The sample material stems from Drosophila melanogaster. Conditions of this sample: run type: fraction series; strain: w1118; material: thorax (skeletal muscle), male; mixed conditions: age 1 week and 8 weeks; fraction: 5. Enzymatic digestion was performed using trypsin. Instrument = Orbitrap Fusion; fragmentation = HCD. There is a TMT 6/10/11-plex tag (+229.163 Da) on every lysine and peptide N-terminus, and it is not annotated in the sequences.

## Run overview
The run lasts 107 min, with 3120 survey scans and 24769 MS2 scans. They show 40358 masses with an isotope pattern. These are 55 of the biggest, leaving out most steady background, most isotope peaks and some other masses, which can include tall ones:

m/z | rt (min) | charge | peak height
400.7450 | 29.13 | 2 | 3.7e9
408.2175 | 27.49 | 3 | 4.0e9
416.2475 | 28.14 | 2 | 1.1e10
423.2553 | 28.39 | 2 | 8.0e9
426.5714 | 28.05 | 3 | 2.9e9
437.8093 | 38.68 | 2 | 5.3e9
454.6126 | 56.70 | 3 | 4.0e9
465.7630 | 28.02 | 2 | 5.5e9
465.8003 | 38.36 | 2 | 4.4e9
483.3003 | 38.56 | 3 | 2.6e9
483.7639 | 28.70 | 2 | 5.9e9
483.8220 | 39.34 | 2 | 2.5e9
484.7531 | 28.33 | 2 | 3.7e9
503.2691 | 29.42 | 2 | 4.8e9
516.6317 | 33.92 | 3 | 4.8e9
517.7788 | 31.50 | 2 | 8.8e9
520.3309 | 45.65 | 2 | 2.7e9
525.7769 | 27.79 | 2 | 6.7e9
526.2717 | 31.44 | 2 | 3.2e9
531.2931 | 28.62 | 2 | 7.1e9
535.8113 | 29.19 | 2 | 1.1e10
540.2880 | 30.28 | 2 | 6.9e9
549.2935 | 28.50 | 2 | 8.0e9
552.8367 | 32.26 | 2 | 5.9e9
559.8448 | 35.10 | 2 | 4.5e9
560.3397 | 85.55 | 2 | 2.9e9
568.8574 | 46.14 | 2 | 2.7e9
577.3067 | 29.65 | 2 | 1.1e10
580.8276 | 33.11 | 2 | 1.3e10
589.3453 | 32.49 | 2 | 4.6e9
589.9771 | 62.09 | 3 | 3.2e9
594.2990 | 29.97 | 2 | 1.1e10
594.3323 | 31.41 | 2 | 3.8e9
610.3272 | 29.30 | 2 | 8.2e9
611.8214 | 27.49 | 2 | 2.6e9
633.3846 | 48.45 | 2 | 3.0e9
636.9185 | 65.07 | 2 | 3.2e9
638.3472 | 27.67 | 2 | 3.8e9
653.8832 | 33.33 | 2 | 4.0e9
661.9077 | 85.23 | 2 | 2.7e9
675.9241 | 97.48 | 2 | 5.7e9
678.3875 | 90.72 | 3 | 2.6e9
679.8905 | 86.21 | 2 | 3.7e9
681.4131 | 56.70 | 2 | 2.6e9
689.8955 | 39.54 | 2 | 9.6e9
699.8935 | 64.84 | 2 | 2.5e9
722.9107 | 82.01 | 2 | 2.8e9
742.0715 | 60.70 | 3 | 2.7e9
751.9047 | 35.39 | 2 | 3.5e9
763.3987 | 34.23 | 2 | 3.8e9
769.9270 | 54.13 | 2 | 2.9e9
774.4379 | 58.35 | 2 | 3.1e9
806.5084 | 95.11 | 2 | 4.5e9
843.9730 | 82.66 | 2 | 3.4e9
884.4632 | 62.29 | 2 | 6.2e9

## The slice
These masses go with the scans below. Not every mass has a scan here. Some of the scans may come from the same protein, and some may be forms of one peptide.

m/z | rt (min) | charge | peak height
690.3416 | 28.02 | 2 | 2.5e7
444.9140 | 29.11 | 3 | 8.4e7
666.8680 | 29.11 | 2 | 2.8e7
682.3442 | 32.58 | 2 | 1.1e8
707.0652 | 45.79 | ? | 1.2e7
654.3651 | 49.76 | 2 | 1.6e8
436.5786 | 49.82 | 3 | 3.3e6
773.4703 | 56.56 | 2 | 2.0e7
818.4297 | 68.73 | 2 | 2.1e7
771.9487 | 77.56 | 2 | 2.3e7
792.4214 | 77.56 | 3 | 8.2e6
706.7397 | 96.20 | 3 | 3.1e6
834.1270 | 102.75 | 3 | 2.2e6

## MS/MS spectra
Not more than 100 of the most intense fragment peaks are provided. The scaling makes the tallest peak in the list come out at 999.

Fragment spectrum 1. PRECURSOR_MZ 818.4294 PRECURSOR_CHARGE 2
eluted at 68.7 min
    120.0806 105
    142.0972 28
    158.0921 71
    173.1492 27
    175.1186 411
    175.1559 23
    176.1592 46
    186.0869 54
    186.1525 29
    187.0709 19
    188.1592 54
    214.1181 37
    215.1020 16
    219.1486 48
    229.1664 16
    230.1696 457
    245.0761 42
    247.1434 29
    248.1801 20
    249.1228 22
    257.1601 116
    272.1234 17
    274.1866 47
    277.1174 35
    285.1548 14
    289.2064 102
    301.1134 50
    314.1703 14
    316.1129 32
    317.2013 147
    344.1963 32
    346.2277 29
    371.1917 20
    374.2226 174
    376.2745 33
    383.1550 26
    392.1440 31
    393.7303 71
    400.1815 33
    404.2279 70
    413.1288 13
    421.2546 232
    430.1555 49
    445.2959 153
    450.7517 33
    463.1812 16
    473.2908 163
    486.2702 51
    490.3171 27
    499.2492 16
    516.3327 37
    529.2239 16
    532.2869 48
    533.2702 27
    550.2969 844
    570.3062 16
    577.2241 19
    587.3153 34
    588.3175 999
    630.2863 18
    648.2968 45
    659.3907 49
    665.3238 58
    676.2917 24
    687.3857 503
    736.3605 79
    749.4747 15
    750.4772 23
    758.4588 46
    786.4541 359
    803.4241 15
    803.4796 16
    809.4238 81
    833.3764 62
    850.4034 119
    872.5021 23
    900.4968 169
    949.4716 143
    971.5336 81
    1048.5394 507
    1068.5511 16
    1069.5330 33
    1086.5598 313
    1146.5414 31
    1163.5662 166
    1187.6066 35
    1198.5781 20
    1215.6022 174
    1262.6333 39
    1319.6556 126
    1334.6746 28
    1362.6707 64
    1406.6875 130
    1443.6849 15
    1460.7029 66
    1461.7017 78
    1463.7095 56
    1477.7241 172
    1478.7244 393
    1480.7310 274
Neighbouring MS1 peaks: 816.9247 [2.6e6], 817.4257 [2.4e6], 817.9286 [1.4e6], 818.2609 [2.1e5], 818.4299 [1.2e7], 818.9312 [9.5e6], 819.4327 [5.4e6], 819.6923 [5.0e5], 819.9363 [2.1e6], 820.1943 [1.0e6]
Peak labels: b4 588.3175 | y4 550.2969 | y9 1048.5394 | b5 687.3857 | intact tag 230.1696 | y1 175.1186 | b6 786.4541 | b9 1086.5598 | y3 421.2546 | b10 1215.6022 | b2 374.2226 | b7 900.4968 | y10 1163.5662 | b3 473.2908 | a3 445.2959 | b1 317.2013 | y8 949.4716 | y12 1319.6556 | y7 850.4034 | y2-NH3 257.1601 | imm(F) 120.0806 | a1 289.2064 | b8 971.5336 | precursor-H2O^2 809.4238 | y6 736.3605 | y1-NH3 158.0921 | y3-NH3 404.2279 | b11 1362.6707 | y7-NH3 833.3764 | y5 665.3238 | internal NA 186.0869 | internal NAD 301.1134 | a5 659.3907 | internal NADE 430.1555 | y4-H2O 532.2869 | internal FV-CO 219.1486 | y2 274.1866 | a6 758.4588 | y5-NH3 648.2968 | internal DE 245.0761 | y11 1262.6333 | internal VN 214.1181 | internal EF 277.1174 | a10 1187.6066 | b9-NH3 1069.5330 | internal VNAD 400.1815 | internal ADE 316.1129 | internal DEF 392.1440 | y10-NH3 1146.5414 | internal FV 247.1434 | a2 346.2277 | a11 1334.6746 | y4-NH3 533.2702 | a7 872.5021 | internal EF-CO 249.1228 | b10-NH3 1198.5781 | internal GVDV 371.1917 | internal AD 187.0709 | internal GVD 272.1234 | b4-H2O 570.3062 | b9-H2O 1068.5511 | internal ADEF 463.1812 | internal VD 215.1020 | internal VNA 285.1548 | internal VDV 314.1703
Candidate: SGVDVVNADEFVR
Confidence in the match: 99%

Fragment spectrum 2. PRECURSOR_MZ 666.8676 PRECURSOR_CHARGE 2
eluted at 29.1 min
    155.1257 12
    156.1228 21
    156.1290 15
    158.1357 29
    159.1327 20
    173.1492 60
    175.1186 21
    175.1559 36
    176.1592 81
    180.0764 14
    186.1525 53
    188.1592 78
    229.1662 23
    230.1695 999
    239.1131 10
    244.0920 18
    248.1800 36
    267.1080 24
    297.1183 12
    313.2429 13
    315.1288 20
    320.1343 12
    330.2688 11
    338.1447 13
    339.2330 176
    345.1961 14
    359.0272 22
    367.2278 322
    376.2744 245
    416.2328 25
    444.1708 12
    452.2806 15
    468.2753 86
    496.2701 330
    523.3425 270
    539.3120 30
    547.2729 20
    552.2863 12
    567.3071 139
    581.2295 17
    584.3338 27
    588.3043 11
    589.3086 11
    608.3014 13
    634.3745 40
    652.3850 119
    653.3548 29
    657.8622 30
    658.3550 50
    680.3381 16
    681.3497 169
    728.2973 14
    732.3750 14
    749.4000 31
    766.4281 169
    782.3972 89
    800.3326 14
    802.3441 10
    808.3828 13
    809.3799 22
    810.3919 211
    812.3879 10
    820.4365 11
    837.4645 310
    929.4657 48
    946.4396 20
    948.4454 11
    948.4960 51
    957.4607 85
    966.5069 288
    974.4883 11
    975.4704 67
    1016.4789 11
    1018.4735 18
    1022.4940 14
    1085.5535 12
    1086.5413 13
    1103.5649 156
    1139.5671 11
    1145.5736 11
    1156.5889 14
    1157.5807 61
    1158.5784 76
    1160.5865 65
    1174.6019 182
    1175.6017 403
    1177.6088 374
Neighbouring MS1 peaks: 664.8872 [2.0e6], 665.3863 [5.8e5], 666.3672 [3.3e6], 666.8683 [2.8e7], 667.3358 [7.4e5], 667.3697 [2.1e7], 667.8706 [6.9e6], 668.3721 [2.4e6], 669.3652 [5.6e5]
Peak labels: intact tag 230.1695 | b2 496.2701 | b1 367.2278 | y5 837.4645 | y6 966.5069 | y2 523.3425 | y1 376.2744 | b5 810.3919 | a1 339.2330 | b4 681.3497 | y4 766.4281 | b3 567.3071 | y3 652.3850 | a5 782.3972 | a2 468.2753 | b6 957.4607 | y6-H2O 948.4960 | precursor-NH3^2 658.3550 | a6 929.4657 | y3-H2O 634.3745 | y4-NH3 749.4000 | precursor-H2O^2 657.8622 | a3 539.3120 | a4 653.3548 | internal EAN 315.1288 | internal NE 244.0920 | internal EANE 444.1708 | internal EAN-H2O 297.1183 | y5-NH3 820.4365
Candidate: HEANEFK
Confidence in the match: 99%

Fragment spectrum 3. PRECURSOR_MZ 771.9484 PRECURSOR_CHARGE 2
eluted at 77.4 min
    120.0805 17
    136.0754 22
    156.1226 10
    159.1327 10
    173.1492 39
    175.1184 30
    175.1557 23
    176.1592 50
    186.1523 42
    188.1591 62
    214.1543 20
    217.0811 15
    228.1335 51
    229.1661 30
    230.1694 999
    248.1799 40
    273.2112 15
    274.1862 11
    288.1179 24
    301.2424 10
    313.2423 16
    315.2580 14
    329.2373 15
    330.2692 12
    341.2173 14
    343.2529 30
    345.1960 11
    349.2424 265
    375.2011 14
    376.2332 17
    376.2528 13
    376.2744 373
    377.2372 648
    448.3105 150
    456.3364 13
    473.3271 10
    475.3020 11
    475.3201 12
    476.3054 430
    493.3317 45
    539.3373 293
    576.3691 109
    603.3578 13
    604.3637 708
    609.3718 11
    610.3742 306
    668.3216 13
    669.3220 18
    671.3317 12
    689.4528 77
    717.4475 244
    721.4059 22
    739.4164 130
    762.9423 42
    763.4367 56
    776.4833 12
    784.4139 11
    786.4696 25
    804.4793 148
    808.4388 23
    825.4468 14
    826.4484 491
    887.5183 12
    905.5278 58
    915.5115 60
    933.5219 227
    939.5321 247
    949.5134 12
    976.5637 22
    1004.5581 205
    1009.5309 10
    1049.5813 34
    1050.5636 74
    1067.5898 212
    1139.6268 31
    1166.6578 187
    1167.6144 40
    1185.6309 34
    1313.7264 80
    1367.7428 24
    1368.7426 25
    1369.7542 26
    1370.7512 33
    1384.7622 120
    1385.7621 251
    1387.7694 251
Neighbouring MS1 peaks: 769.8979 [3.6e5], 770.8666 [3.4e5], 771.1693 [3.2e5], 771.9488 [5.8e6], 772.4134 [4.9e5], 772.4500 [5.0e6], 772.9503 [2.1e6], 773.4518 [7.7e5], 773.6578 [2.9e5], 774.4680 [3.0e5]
Peak labels: intact tag 230.1694 | b3 604.3637 | b1 377.2372 | y5 826.4484 | b2 476.3054 | y1 376.2744 | y3 610.3742 | y2 539.3373 | a1 349.2424 | y6 939.5321 | b4 717.4475 | b6 933.5219 | y7 1067.5898 | b7 1004.5581 | y8 1166.6578 | a2 448.3105 | b5 804.4793 | y4 739.4164 | a3 576.3691 | a4 689.4528 | y7-NH3 1050.5636 | b6-H2O 915.5115 | a6 905.5278 | precursor-NH3^2 763.4367 | internal VQ 228.1335 | precursor-H2O^2 762.9423 | b8 1167.6144 | y7-H2O 1049.5813 | a8 1139.6268 | b5-H2O 786.4696 | internal SEA 288.1179 | y5-H2O 808.4388 | a7 976.5637 | imm(Y) 136.0754 | y4-H2O 721.4059 | imm(F) 120.0805 | internal SE 217.0811 | internal VQI 341.2173 | a5 776.4833
Candidate: FVQISEAYK
Confidence in the match: 99%

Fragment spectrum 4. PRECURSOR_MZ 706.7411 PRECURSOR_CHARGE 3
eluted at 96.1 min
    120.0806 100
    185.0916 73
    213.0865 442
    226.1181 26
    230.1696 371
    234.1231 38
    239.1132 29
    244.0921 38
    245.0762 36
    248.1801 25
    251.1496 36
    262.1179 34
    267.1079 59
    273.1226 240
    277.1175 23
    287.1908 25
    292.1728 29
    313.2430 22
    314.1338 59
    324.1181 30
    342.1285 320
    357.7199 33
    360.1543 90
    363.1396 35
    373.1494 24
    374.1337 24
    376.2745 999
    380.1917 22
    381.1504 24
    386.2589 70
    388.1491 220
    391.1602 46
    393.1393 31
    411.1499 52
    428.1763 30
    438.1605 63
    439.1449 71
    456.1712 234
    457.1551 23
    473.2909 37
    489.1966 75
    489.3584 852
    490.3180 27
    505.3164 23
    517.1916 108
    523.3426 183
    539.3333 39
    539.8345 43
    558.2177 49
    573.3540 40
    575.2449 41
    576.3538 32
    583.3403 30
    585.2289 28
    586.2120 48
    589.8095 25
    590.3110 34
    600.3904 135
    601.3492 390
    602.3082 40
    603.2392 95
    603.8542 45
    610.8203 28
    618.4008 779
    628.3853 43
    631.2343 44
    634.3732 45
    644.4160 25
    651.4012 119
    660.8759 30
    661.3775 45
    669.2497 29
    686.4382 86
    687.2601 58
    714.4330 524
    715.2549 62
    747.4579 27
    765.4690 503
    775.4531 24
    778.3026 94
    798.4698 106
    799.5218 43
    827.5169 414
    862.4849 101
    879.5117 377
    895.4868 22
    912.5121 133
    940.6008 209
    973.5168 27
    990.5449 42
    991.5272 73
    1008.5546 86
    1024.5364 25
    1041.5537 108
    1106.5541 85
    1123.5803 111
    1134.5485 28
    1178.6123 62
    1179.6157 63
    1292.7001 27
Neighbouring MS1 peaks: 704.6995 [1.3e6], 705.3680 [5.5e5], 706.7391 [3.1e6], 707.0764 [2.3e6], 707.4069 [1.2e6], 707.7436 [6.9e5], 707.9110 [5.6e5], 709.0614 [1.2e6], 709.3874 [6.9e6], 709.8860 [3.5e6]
Peak labels: y1 376.2745 | b5 714.4330 | b6 827.5169 | b4 601.3492 | intact tag 230.1696 | b7 940.6008 | y2 523.3426 | y5 912.5121 | y3 651.4012 | y6 1041.5537 | y4 798.4698 | imm(F) 120.0806 | a5 686.4382 | b2 386.2589 | y7+i 1179.6157 | y7 1178.6123 | internal ENF 391.1602 | b10^2+i 661.3775 | b9^2 603.8542 | y3-NH3 634.3732 | a6 799.5218 | b8^2+i 539.8345 | a4 573.3540 | b8^2 539.3333 | b3 473.2909 | internal HEN-H2O 363.1396 | y7^2+i 590.3110 | b4-H2O 583.3403 | b10^2 660.8759 | b1 287.1908 | y7^2 589.8095 | y6-NH3 1024.5364 | internal HEN 381.1504 | internal ENF-H2O 373.1494 | internal IHE 380.1917 | y5-NH3 895.4868
Candidate: GVSQLIIHENFQFK
Confidence in the match: 99%

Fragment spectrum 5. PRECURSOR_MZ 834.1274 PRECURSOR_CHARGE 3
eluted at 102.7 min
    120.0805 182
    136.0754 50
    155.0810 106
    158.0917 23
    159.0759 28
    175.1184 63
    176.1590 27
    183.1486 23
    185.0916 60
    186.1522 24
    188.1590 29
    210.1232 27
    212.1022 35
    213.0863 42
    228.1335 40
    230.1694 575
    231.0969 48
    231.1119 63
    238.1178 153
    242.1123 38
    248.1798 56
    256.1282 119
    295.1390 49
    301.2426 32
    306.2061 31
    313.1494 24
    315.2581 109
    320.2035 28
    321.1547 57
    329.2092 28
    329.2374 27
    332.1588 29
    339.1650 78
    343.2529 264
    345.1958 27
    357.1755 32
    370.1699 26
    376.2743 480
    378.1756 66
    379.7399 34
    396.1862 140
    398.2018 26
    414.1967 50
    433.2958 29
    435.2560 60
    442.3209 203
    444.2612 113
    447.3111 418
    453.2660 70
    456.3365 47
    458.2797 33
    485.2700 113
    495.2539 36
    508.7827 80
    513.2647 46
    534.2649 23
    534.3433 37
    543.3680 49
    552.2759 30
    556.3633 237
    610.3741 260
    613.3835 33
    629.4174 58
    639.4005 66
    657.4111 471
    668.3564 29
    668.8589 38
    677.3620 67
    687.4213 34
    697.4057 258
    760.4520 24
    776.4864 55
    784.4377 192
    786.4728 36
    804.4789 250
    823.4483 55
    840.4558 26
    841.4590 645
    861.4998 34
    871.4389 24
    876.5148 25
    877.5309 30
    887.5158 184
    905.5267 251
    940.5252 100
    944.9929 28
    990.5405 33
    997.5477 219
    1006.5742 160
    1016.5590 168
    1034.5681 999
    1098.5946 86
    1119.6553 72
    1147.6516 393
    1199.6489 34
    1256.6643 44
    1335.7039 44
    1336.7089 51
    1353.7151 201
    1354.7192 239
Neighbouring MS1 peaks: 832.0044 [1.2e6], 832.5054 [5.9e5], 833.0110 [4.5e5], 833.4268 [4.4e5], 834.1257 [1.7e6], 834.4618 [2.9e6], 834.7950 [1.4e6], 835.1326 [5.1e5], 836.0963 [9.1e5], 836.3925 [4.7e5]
Peak labels: b7 1034.5681 | y6 841.4590 | intact tag 230.1694 | y1 376.2743 | b4 657.4111 | y2 447.3111 | b8 1147.6516 | b1 343.2529 | y3 610.3741 | y4 697.4057 | b6 905.5267 | b5 804.4789 | y12+i 1354.7192 | b3 556.3633 | y8 997.5477 | b2 442.3209 | y12 1353.7151 | y5 784.4377 | b6-H2O 887.5158 | imm(F) 120.0805 | b7-H2O 1016.5590 | a7 1006.5742 | internal PGT-H2O 238.1178 | internal PGT 256.1282 | a1 315.2581 | internal PG 155.0810 | y7 940.5252 | y9 1098.5946 | a8 1119.6553 | y12^2 677.3620 | b4-H2O 639.4005 | a4 629.4174 | y6-H2O 823.4483 | a5 776.4864 | y12-H2O+i 1336.7089 | internal PGTTG 414.1967 | imm(Y) 136.0754 | internal TE 231.0969 | internal PGTTGV 513.2647 | y12-H2O 1335.7039 | y11 1256.6643 | internal TE-H2O 213.0863 | y12-H2O^2+i 668.8589 | b5-H2O 786.4728 | y10 1199.6489 | internal PGTT 357.1755 | a6 877.5309 | y12-H2O^2 668.3564 | internal GT 159.0759
Candidate: IVNTFTEIPGTTGVGSSYAK
Confidence in the match: 99%

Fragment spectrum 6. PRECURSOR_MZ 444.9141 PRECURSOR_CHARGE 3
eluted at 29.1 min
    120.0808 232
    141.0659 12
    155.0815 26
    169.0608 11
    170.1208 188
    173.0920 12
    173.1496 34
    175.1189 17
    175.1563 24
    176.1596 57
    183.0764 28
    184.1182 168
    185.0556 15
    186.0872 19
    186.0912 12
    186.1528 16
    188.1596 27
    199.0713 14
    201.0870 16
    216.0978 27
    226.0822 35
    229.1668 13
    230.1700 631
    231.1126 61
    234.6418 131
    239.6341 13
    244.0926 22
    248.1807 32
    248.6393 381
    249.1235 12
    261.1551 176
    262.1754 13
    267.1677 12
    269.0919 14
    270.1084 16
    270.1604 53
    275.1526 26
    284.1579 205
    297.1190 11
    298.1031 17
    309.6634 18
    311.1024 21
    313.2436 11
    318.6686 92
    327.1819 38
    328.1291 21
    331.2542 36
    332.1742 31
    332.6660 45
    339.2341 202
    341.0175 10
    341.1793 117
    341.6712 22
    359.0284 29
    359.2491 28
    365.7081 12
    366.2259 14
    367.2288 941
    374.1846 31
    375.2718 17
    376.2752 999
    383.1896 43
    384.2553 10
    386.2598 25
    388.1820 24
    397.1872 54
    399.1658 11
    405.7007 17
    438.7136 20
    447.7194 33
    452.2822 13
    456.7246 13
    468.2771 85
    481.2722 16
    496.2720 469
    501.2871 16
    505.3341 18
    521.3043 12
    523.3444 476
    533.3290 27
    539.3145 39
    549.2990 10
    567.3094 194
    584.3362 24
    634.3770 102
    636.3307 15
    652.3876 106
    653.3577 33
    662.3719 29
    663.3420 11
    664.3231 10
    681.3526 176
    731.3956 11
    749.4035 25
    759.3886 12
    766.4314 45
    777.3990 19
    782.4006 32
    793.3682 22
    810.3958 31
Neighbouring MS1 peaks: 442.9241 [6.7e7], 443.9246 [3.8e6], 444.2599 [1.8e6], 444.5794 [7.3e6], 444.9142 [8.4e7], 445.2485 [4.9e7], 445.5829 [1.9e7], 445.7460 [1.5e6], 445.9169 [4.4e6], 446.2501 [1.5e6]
The same neutral mass as scan 2, in a different charge state and at about the same time. Shared peaks include that scan's b2, b3, b4, b5, y1, y2, y3 and y4.
Peak labels: y1 376.2752 | b1 367.2288 | intact tag 230.1700 | y2 523.3444 | b2 496.2720 | b2^2 248.6393 | imm(F) 120.0808 | b3^2 284.1579 | a1 339.2341 | b3 567.3094 | b4 681.3526 | b1^2 184.1182 | b4^2 341.1793 | y3 652.3876 | y3-H2O 634.3770 | a2 468.2771 | b5-NH3^2 397.1872 | b4-NH3^2 332.6660 | y4 766.4314 | a3 539.3145 | internal NE-H2O 226.0822 | a4 653.3577 | a5 782.4006 | b4-H2O^2 332.1742 | b5 810.3958 | internal EA-H2O 183.0764 | y1-NH3 359.2491 | internal NE-CO 216.0978 | b3-H2O^2 275.1526 | y4-NH3 749.4035 | internal NE 244.0926 | b5-NH3 793.3682 | internal AN 186.0872 | y2-H2O 505.3341 | b5^2 405.7007 | internal EA 201.0870 | b2-H2O^2 239.6341 | y2^2 262.1754 | internal EA-CO 173.0920 | b4-H2O 663.3420 | b3-H2O 549.2990 | b4-NH3 664.3231
Candidate: HEANEFK
Confidence in the match: 99%

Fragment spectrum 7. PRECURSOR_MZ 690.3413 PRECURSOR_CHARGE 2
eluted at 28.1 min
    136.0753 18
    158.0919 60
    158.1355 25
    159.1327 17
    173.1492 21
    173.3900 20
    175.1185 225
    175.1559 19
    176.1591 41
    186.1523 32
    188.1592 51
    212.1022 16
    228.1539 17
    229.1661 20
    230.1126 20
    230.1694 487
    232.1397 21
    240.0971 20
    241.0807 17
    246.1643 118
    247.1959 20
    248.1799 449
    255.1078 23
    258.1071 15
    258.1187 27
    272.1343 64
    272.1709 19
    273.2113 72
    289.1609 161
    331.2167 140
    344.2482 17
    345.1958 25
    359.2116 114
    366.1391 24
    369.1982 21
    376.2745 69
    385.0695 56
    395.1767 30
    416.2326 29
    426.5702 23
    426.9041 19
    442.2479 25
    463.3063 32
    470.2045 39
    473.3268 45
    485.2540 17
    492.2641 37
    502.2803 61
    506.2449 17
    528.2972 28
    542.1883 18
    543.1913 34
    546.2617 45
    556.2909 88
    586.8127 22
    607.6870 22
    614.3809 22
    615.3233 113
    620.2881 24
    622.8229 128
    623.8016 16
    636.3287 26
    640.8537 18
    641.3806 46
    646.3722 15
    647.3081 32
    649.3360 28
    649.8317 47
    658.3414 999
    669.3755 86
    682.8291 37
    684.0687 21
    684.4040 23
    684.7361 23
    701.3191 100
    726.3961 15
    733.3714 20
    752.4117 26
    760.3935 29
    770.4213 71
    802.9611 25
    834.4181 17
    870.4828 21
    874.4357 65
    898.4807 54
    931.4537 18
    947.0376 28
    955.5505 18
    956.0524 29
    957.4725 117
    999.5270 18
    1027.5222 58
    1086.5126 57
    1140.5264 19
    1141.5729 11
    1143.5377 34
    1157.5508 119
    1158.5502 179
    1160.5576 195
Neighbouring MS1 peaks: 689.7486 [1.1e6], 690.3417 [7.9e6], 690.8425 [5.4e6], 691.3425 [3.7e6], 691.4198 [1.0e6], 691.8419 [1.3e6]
Peak labels: precursor-CH4SO^2 658.3414 | intact tag 230.1694 | y1 175.1185 | y2 289.1609 | a1 331.2167 | y8-CH4SO 957.4725 | b1 359.2116 | b3-CH4SO 556.2909 | b4-CH4SO 669.3755 | b5-CH4SO 770.4213 | y7 874.4357 | y2-NH3 272.1343 | y1-NH3 158.0919 | b7-CH4SO 1027.5222 | b6-CH4SO 898.4807 | y4 546.2617 | y5 647.3081 | y6 760.3935 | b2-CH4SO 442.2479 | b3 620.2881 | b4 733.3714 | b2 506.2449 | b5 834.4181
Candidate: EM(+15.99)NLTQENR
Confidence in the match: 99%

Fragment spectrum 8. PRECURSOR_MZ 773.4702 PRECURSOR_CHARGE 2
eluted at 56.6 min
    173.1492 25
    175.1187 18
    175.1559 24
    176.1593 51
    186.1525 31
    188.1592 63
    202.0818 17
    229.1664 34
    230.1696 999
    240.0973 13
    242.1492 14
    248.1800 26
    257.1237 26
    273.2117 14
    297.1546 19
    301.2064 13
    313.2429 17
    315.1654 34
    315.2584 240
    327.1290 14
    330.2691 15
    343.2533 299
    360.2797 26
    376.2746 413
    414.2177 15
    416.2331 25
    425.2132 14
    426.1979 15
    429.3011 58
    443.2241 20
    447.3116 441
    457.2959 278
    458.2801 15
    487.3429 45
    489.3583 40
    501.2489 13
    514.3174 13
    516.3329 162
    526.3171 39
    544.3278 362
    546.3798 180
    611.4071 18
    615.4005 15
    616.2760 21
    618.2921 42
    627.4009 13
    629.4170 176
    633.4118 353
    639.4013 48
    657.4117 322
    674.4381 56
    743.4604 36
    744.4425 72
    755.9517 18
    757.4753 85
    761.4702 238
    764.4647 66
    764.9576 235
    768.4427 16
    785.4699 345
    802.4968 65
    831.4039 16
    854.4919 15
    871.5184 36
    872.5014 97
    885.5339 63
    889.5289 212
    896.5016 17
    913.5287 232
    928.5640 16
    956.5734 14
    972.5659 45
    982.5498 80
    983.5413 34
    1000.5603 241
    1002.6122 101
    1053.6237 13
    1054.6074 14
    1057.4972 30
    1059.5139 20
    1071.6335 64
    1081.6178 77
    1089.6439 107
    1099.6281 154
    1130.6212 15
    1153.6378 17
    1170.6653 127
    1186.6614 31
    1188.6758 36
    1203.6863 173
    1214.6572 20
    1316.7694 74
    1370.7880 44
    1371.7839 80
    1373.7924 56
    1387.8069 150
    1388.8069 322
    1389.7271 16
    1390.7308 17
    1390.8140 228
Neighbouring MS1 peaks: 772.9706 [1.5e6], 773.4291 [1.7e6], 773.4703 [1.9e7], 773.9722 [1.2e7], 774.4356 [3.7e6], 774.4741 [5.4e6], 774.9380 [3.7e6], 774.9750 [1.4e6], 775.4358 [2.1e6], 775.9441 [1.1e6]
Peak labels: intact tag 230.1696 | y2 447.3116 | y1 376.2746 | b3 544.3278 | y4 633.4118 | b5 785.4699 | b4 657.4117 | b1 343.2533 | b2 457.2959 | b7 1000.5603 | a1 315.2584 | y5 761.4702 | precursor-NH3^2 764.9576 | b6 913.5287 | y6 889.5289 | y3 546.3798 | a4 629.4170 | y9 1203.6863 | a3 516.3329 | b8 1099.6281 | b9 1170.6653 | y8 1089.6439 | y7 1002.6122 | y6-NH3 872.5014 | a5 757.4753 | b7-H2O 982.5498 | b8-H2O 1081.6178 | y5-NH3 744.4425 | precursor-H2O^2 764.4647 | y8-H2O 1071.6335 | a6 885.5339 | a2 429.3011 | b4-H2O 639.4013 | a7 972.5659 | b3-H2O 526.3171 | y6-H2O 871.5184 | y5-H2O 743.4604 | b7-NH3 983.5413 | internal NSL 315.1654 | y9-NH3 1186.6614 | internal QQ 257.1237 | internal NSLQ 443.2241 | internal NSL-H2O 297.1546 | b6-NH3 896.5016 | b9-NH3 1153.6378 | internal NS 202.0818 | b5-NH3 768.4427 | y4-H2O 615.4005 | internal LQ 242.1492
Candidate: LNSLQQSVAK
Confidence in the match: 99%

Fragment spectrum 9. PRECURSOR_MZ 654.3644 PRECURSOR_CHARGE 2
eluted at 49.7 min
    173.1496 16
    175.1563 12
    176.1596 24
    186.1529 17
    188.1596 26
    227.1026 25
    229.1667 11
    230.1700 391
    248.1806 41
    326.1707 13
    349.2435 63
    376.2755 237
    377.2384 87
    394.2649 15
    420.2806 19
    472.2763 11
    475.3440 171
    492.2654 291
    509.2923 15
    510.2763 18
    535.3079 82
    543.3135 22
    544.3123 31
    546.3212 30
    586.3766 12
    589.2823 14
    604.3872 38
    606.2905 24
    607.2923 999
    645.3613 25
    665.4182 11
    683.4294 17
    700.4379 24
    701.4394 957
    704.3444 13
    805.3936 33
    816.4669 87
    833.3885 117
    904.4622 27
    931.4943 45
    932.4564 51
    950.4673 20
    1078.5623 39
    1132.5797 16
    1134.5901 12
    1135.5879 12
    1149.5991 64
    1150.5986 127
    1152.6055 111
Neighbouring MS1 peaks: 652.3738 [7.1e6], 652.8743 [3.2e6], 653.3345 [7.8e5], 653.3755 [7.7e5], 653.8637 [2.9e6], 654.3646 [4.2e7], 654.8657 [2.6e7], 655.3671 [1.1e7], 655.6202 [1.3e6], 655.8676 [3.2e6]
Peak labels: b3 607.2923 | y4 701.4394 | intact tag 230.1700 | b2 492.2654 | y1 376.2755 | y2 475.3440 | b5 833.3885 | y5 816.4669 | b1 377.2384 | a1 349.2435 | b6 932.4564 | y6 931.4943 | y3 604.3872 | a5 805.3936 | a6 904.4622 | precursor-H2O^2 645.3613 | internal PE 227.1026 | y4-H2O 683.4294 | b3-H2O 589.2823 | b4 704.3444 | internal PEV 326.1707 | y3-H2O 586.3766
Candidate: FDDPEVK
Confidence in the match: 99%

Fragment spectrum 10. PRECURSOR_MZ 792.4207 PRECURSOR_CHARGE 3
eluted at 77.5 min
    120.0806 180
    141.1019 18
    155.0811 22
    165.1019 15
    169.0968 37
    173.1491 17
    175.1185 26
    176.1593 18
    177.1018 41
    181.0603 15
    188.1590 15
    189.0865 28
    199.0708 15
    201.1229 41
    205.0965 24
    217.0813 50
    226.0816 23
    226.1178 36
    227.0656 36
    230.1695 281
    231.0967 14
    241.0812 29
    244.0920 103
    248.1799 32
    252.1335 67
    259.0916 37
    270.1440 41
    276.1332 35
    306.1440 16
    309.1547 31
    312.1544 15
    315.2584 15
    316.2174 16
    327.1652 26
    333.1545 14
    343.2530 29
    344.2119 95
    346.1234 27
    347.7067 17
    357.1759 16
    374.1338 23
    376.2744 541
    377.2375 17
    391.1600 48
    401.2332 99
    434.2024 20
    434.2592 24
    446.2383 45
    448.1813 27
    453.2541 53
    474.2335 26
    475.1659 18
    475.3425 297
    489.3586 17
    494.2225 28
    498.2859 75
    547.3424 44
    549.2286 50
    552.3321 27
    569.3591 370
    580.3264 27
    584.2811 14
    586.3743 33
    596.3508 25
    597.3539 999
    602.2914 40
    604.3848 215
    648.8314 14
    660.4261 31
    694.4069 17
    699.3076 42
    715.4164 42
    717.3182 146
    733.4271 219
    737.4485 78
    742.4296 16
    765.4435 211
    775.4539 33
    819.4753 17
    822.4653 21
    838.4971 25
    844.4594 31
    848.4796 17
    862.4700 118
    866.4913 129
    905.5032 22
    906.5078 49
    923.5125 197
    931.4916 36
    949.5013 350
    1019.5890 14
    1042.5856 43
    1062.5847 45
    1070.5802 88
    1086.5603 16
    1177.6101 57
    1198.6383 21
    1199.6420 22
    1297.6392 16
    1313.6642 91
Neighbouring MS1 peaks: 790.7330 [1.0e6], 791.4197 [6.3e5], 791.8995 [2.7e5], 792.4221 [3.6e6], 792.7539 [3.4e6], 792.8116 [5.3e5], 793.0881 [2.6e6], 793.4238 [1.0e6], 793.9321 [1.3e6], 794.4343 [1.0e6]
Peak labels: b4 597.3539 | y1 376.2744 | a4 569.3591 | y6 949.5013 | y2 475.3425 | intact tag 230.1695 | y4 733.4271 | y3 604.3848 | b6 765.4435 | b8 923.5125 | imm(F) 120.0806 | b7 866.4913 | y5 862.4700 | internal QD 244.0920 | b2 401.2332 | b1 344.2119 | b11 1313.6642 | b9 1070.5802 | a6 737.4485 | b3 498.2859 | internal PAT-H2O 252.1335 | y8 1177.6101 | internal SE 217.0813 | internal FQD 391.1600 | y7 1062.5847 | a9 1042.5856 | y4-H2O 715.4164 | internal PAT 270.1440 | internal GF-CO 177.1018 | internal IS 201.1229 | internal PATGFQ 602.2914 | internal EE 259.0916 | internal PA 169.0968 | y6-H2O 931.4916 | internal FQ 276.1332 | y3-H2O 586.3743 | y5-H2O 844.4594 | internal EE-H2O 241.0812 | internal SE-CO 189.0865 | internal SEE 346.1234 | b4-NH3 580.3264 | internal GFQD 448.1813 | internal PATG 327.1652 | internal PATGF 474.2335 | a7 838.4971 | internal GF 205.0965 | b10+i 1199.6420 | b8-H2O 905.5032 | internal GP 155.0811 | b10 1198.6383 | internal TGFQ 434.2024 | internal SEEE 475.1659 | internal PA-CO 141.1019 | b5 694.4069 | b7-H2O 848.4796 | internal QDI 357.1759 | a1 316.2174 | internal TGF 306.1440 | internal SE-H2O 199.0708 | internal GFQ 333.1545 | internal EE-CO 231.0967
Candidate: NGPVPATGFQDISEEEVK
Confidence in the match: 99%

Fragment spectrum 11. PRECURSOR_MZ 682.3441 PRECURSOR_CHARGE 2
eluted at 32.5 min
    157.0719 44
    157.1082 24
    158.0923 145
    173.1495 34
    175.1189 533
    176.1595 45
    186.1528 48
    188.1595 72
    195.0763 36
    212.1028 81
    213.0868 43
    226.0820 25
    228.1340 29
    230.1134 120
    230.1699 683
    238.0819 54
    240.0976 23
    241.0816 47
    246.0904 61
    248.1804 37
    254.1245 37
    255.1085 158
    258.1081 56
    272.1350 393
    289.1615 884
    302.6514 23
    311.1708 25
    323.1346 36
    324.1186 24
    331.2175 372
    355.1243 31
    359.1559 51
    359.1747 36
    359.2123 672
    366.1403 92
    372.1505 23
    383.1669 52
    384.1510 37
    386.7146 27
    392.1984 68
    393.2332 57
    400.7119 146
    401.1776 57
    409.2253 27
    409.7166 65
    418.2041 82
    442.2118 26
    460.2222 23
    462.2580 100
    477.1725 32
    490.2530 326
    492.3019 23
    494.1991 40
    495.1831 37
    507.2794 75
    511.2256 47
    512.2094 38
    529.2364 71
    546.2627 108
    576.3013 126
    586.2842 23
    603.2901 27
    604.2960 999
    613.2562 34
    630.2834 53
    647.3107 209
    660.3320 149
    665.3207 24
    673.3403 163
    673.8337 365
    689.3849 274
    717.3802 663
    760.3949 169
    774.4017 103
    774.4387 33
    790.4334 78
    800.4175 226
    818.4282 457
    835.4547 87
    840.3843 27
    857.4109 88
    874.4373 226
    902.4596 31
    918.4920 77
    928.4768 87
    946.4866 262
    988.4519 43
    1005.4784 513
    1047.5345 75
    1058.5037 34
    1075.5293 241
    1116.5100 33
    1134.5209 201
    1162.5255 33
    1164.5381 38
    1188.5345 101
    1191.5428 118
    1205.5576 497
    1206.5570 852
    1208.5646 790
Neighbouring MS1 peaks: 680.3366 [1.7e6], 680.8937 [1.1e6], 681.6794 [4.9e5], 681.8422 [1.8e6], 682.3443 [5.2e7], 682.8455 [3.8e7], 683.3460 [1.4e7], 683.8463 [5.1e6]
Compared with scan 7, this peptide measures about 15.99 Da lighter. Recurring here: scan 7's b1, y1, y2, y4, y5, y6 and y7. Shifted by that mass: that scan's b2 to 490.2530, b3 to 604.2960, b4 to 717.3802, b5 to 818.4282.
Peak labels: b3 604.2960 | y2 289.1615 | intact tag 230.1699 | b1 359.2123 | b4 717.3802 | y1 175.1189 | y8 1005.4784 | b5 818.4282 | y2-NH3 272.1350 | a1 331.2175 | precursor-NH3^2 673.8337 | b2 490.2530 | a4 689.3849 | b6 946.4866 | b7 1075.5293 | y7 874.4373 | b5-H2O 800.4175 | y5 647.3107 | y6 760.3949 | precursor-H2O^2 673.3403 | y1-NH3 158.0923 | a3 576.3013 | internal TQ 230.1134 | y4 546.2627 | a2 462.2580 | y7-NH3 857.4109 | b6-H2O 928.4768 | y3 418.2041 | internal TQ-H2O 212.1028 | a5 790.4334 | a6 918.4920 | a7 1047.5345 | y4-NH3 529.2364 | internal MN 246.0904 | y3-NH3 401.1776 | internal QE 258.1081 | y5-NH3 630.2834 | internal TQE 359.1559 | y8-NH3 988.4519 | internal MNL 359.1747 | b7-NH3 1058.5037 | internal NL 228.1340 | y1-H2O 157.1082 | b3-H2O 586.2842 | internal MNLT 460.2222 | internal QE-H2O 240.0976 | internal QEN 372.1505
Candidate: EMNLTQENR
Confidence in the match: 99%

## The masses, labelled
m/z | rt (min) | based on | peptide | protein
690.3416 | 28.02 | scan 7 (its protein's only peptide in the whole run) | EM(+15.99)NLTQENR | Rap2l (rests on one peptide)
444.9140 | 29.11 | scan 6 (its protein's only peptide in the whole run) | HEANEFK | Ca-Ma2d (rests on one peptide)
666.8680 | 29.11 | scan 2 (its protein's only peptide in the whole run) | HEANEFK | Ca-Ma2d (rests on one peptide)
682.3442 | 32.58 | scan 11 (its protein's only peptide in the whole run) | EMNLTQENR | Rap2l (rests on one peptide)
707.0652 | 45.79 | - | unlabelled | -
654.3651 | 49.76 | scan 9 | FDDPEVK | Hsc70-5
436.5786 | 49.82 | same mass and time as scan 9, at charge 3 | FDDPEVK | Hsc70-5
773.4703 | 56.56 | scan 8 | LNSLQQSVAK | CG43427
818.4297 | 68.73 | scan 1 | SGVDVVNADEFVR | CG43427
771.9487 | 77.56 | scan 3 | FVQISEAYK | DnaJ-60
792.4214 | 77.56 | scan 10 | NGPVPATGFQDISEEEVK | CG43427
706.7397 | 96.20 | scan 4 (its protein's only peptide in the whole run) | GVSQLIIHENFQFK | Peptidase S1 domain-containing protein (Q8ING0) (rests on one peptide)
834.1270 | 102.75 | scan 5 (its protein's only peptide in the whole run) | IVNTFTEIPGTTGVGSSYAK | Motor (rests on one peptide)

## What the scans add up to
- Scans 1, 8 and 10: 3 peptides of Uncharacterized protein CG43427 (CG43427, Q0KIC3). These scans cover residues 453-462, 1089-1106 and 1292-1304 of its 1372 residues.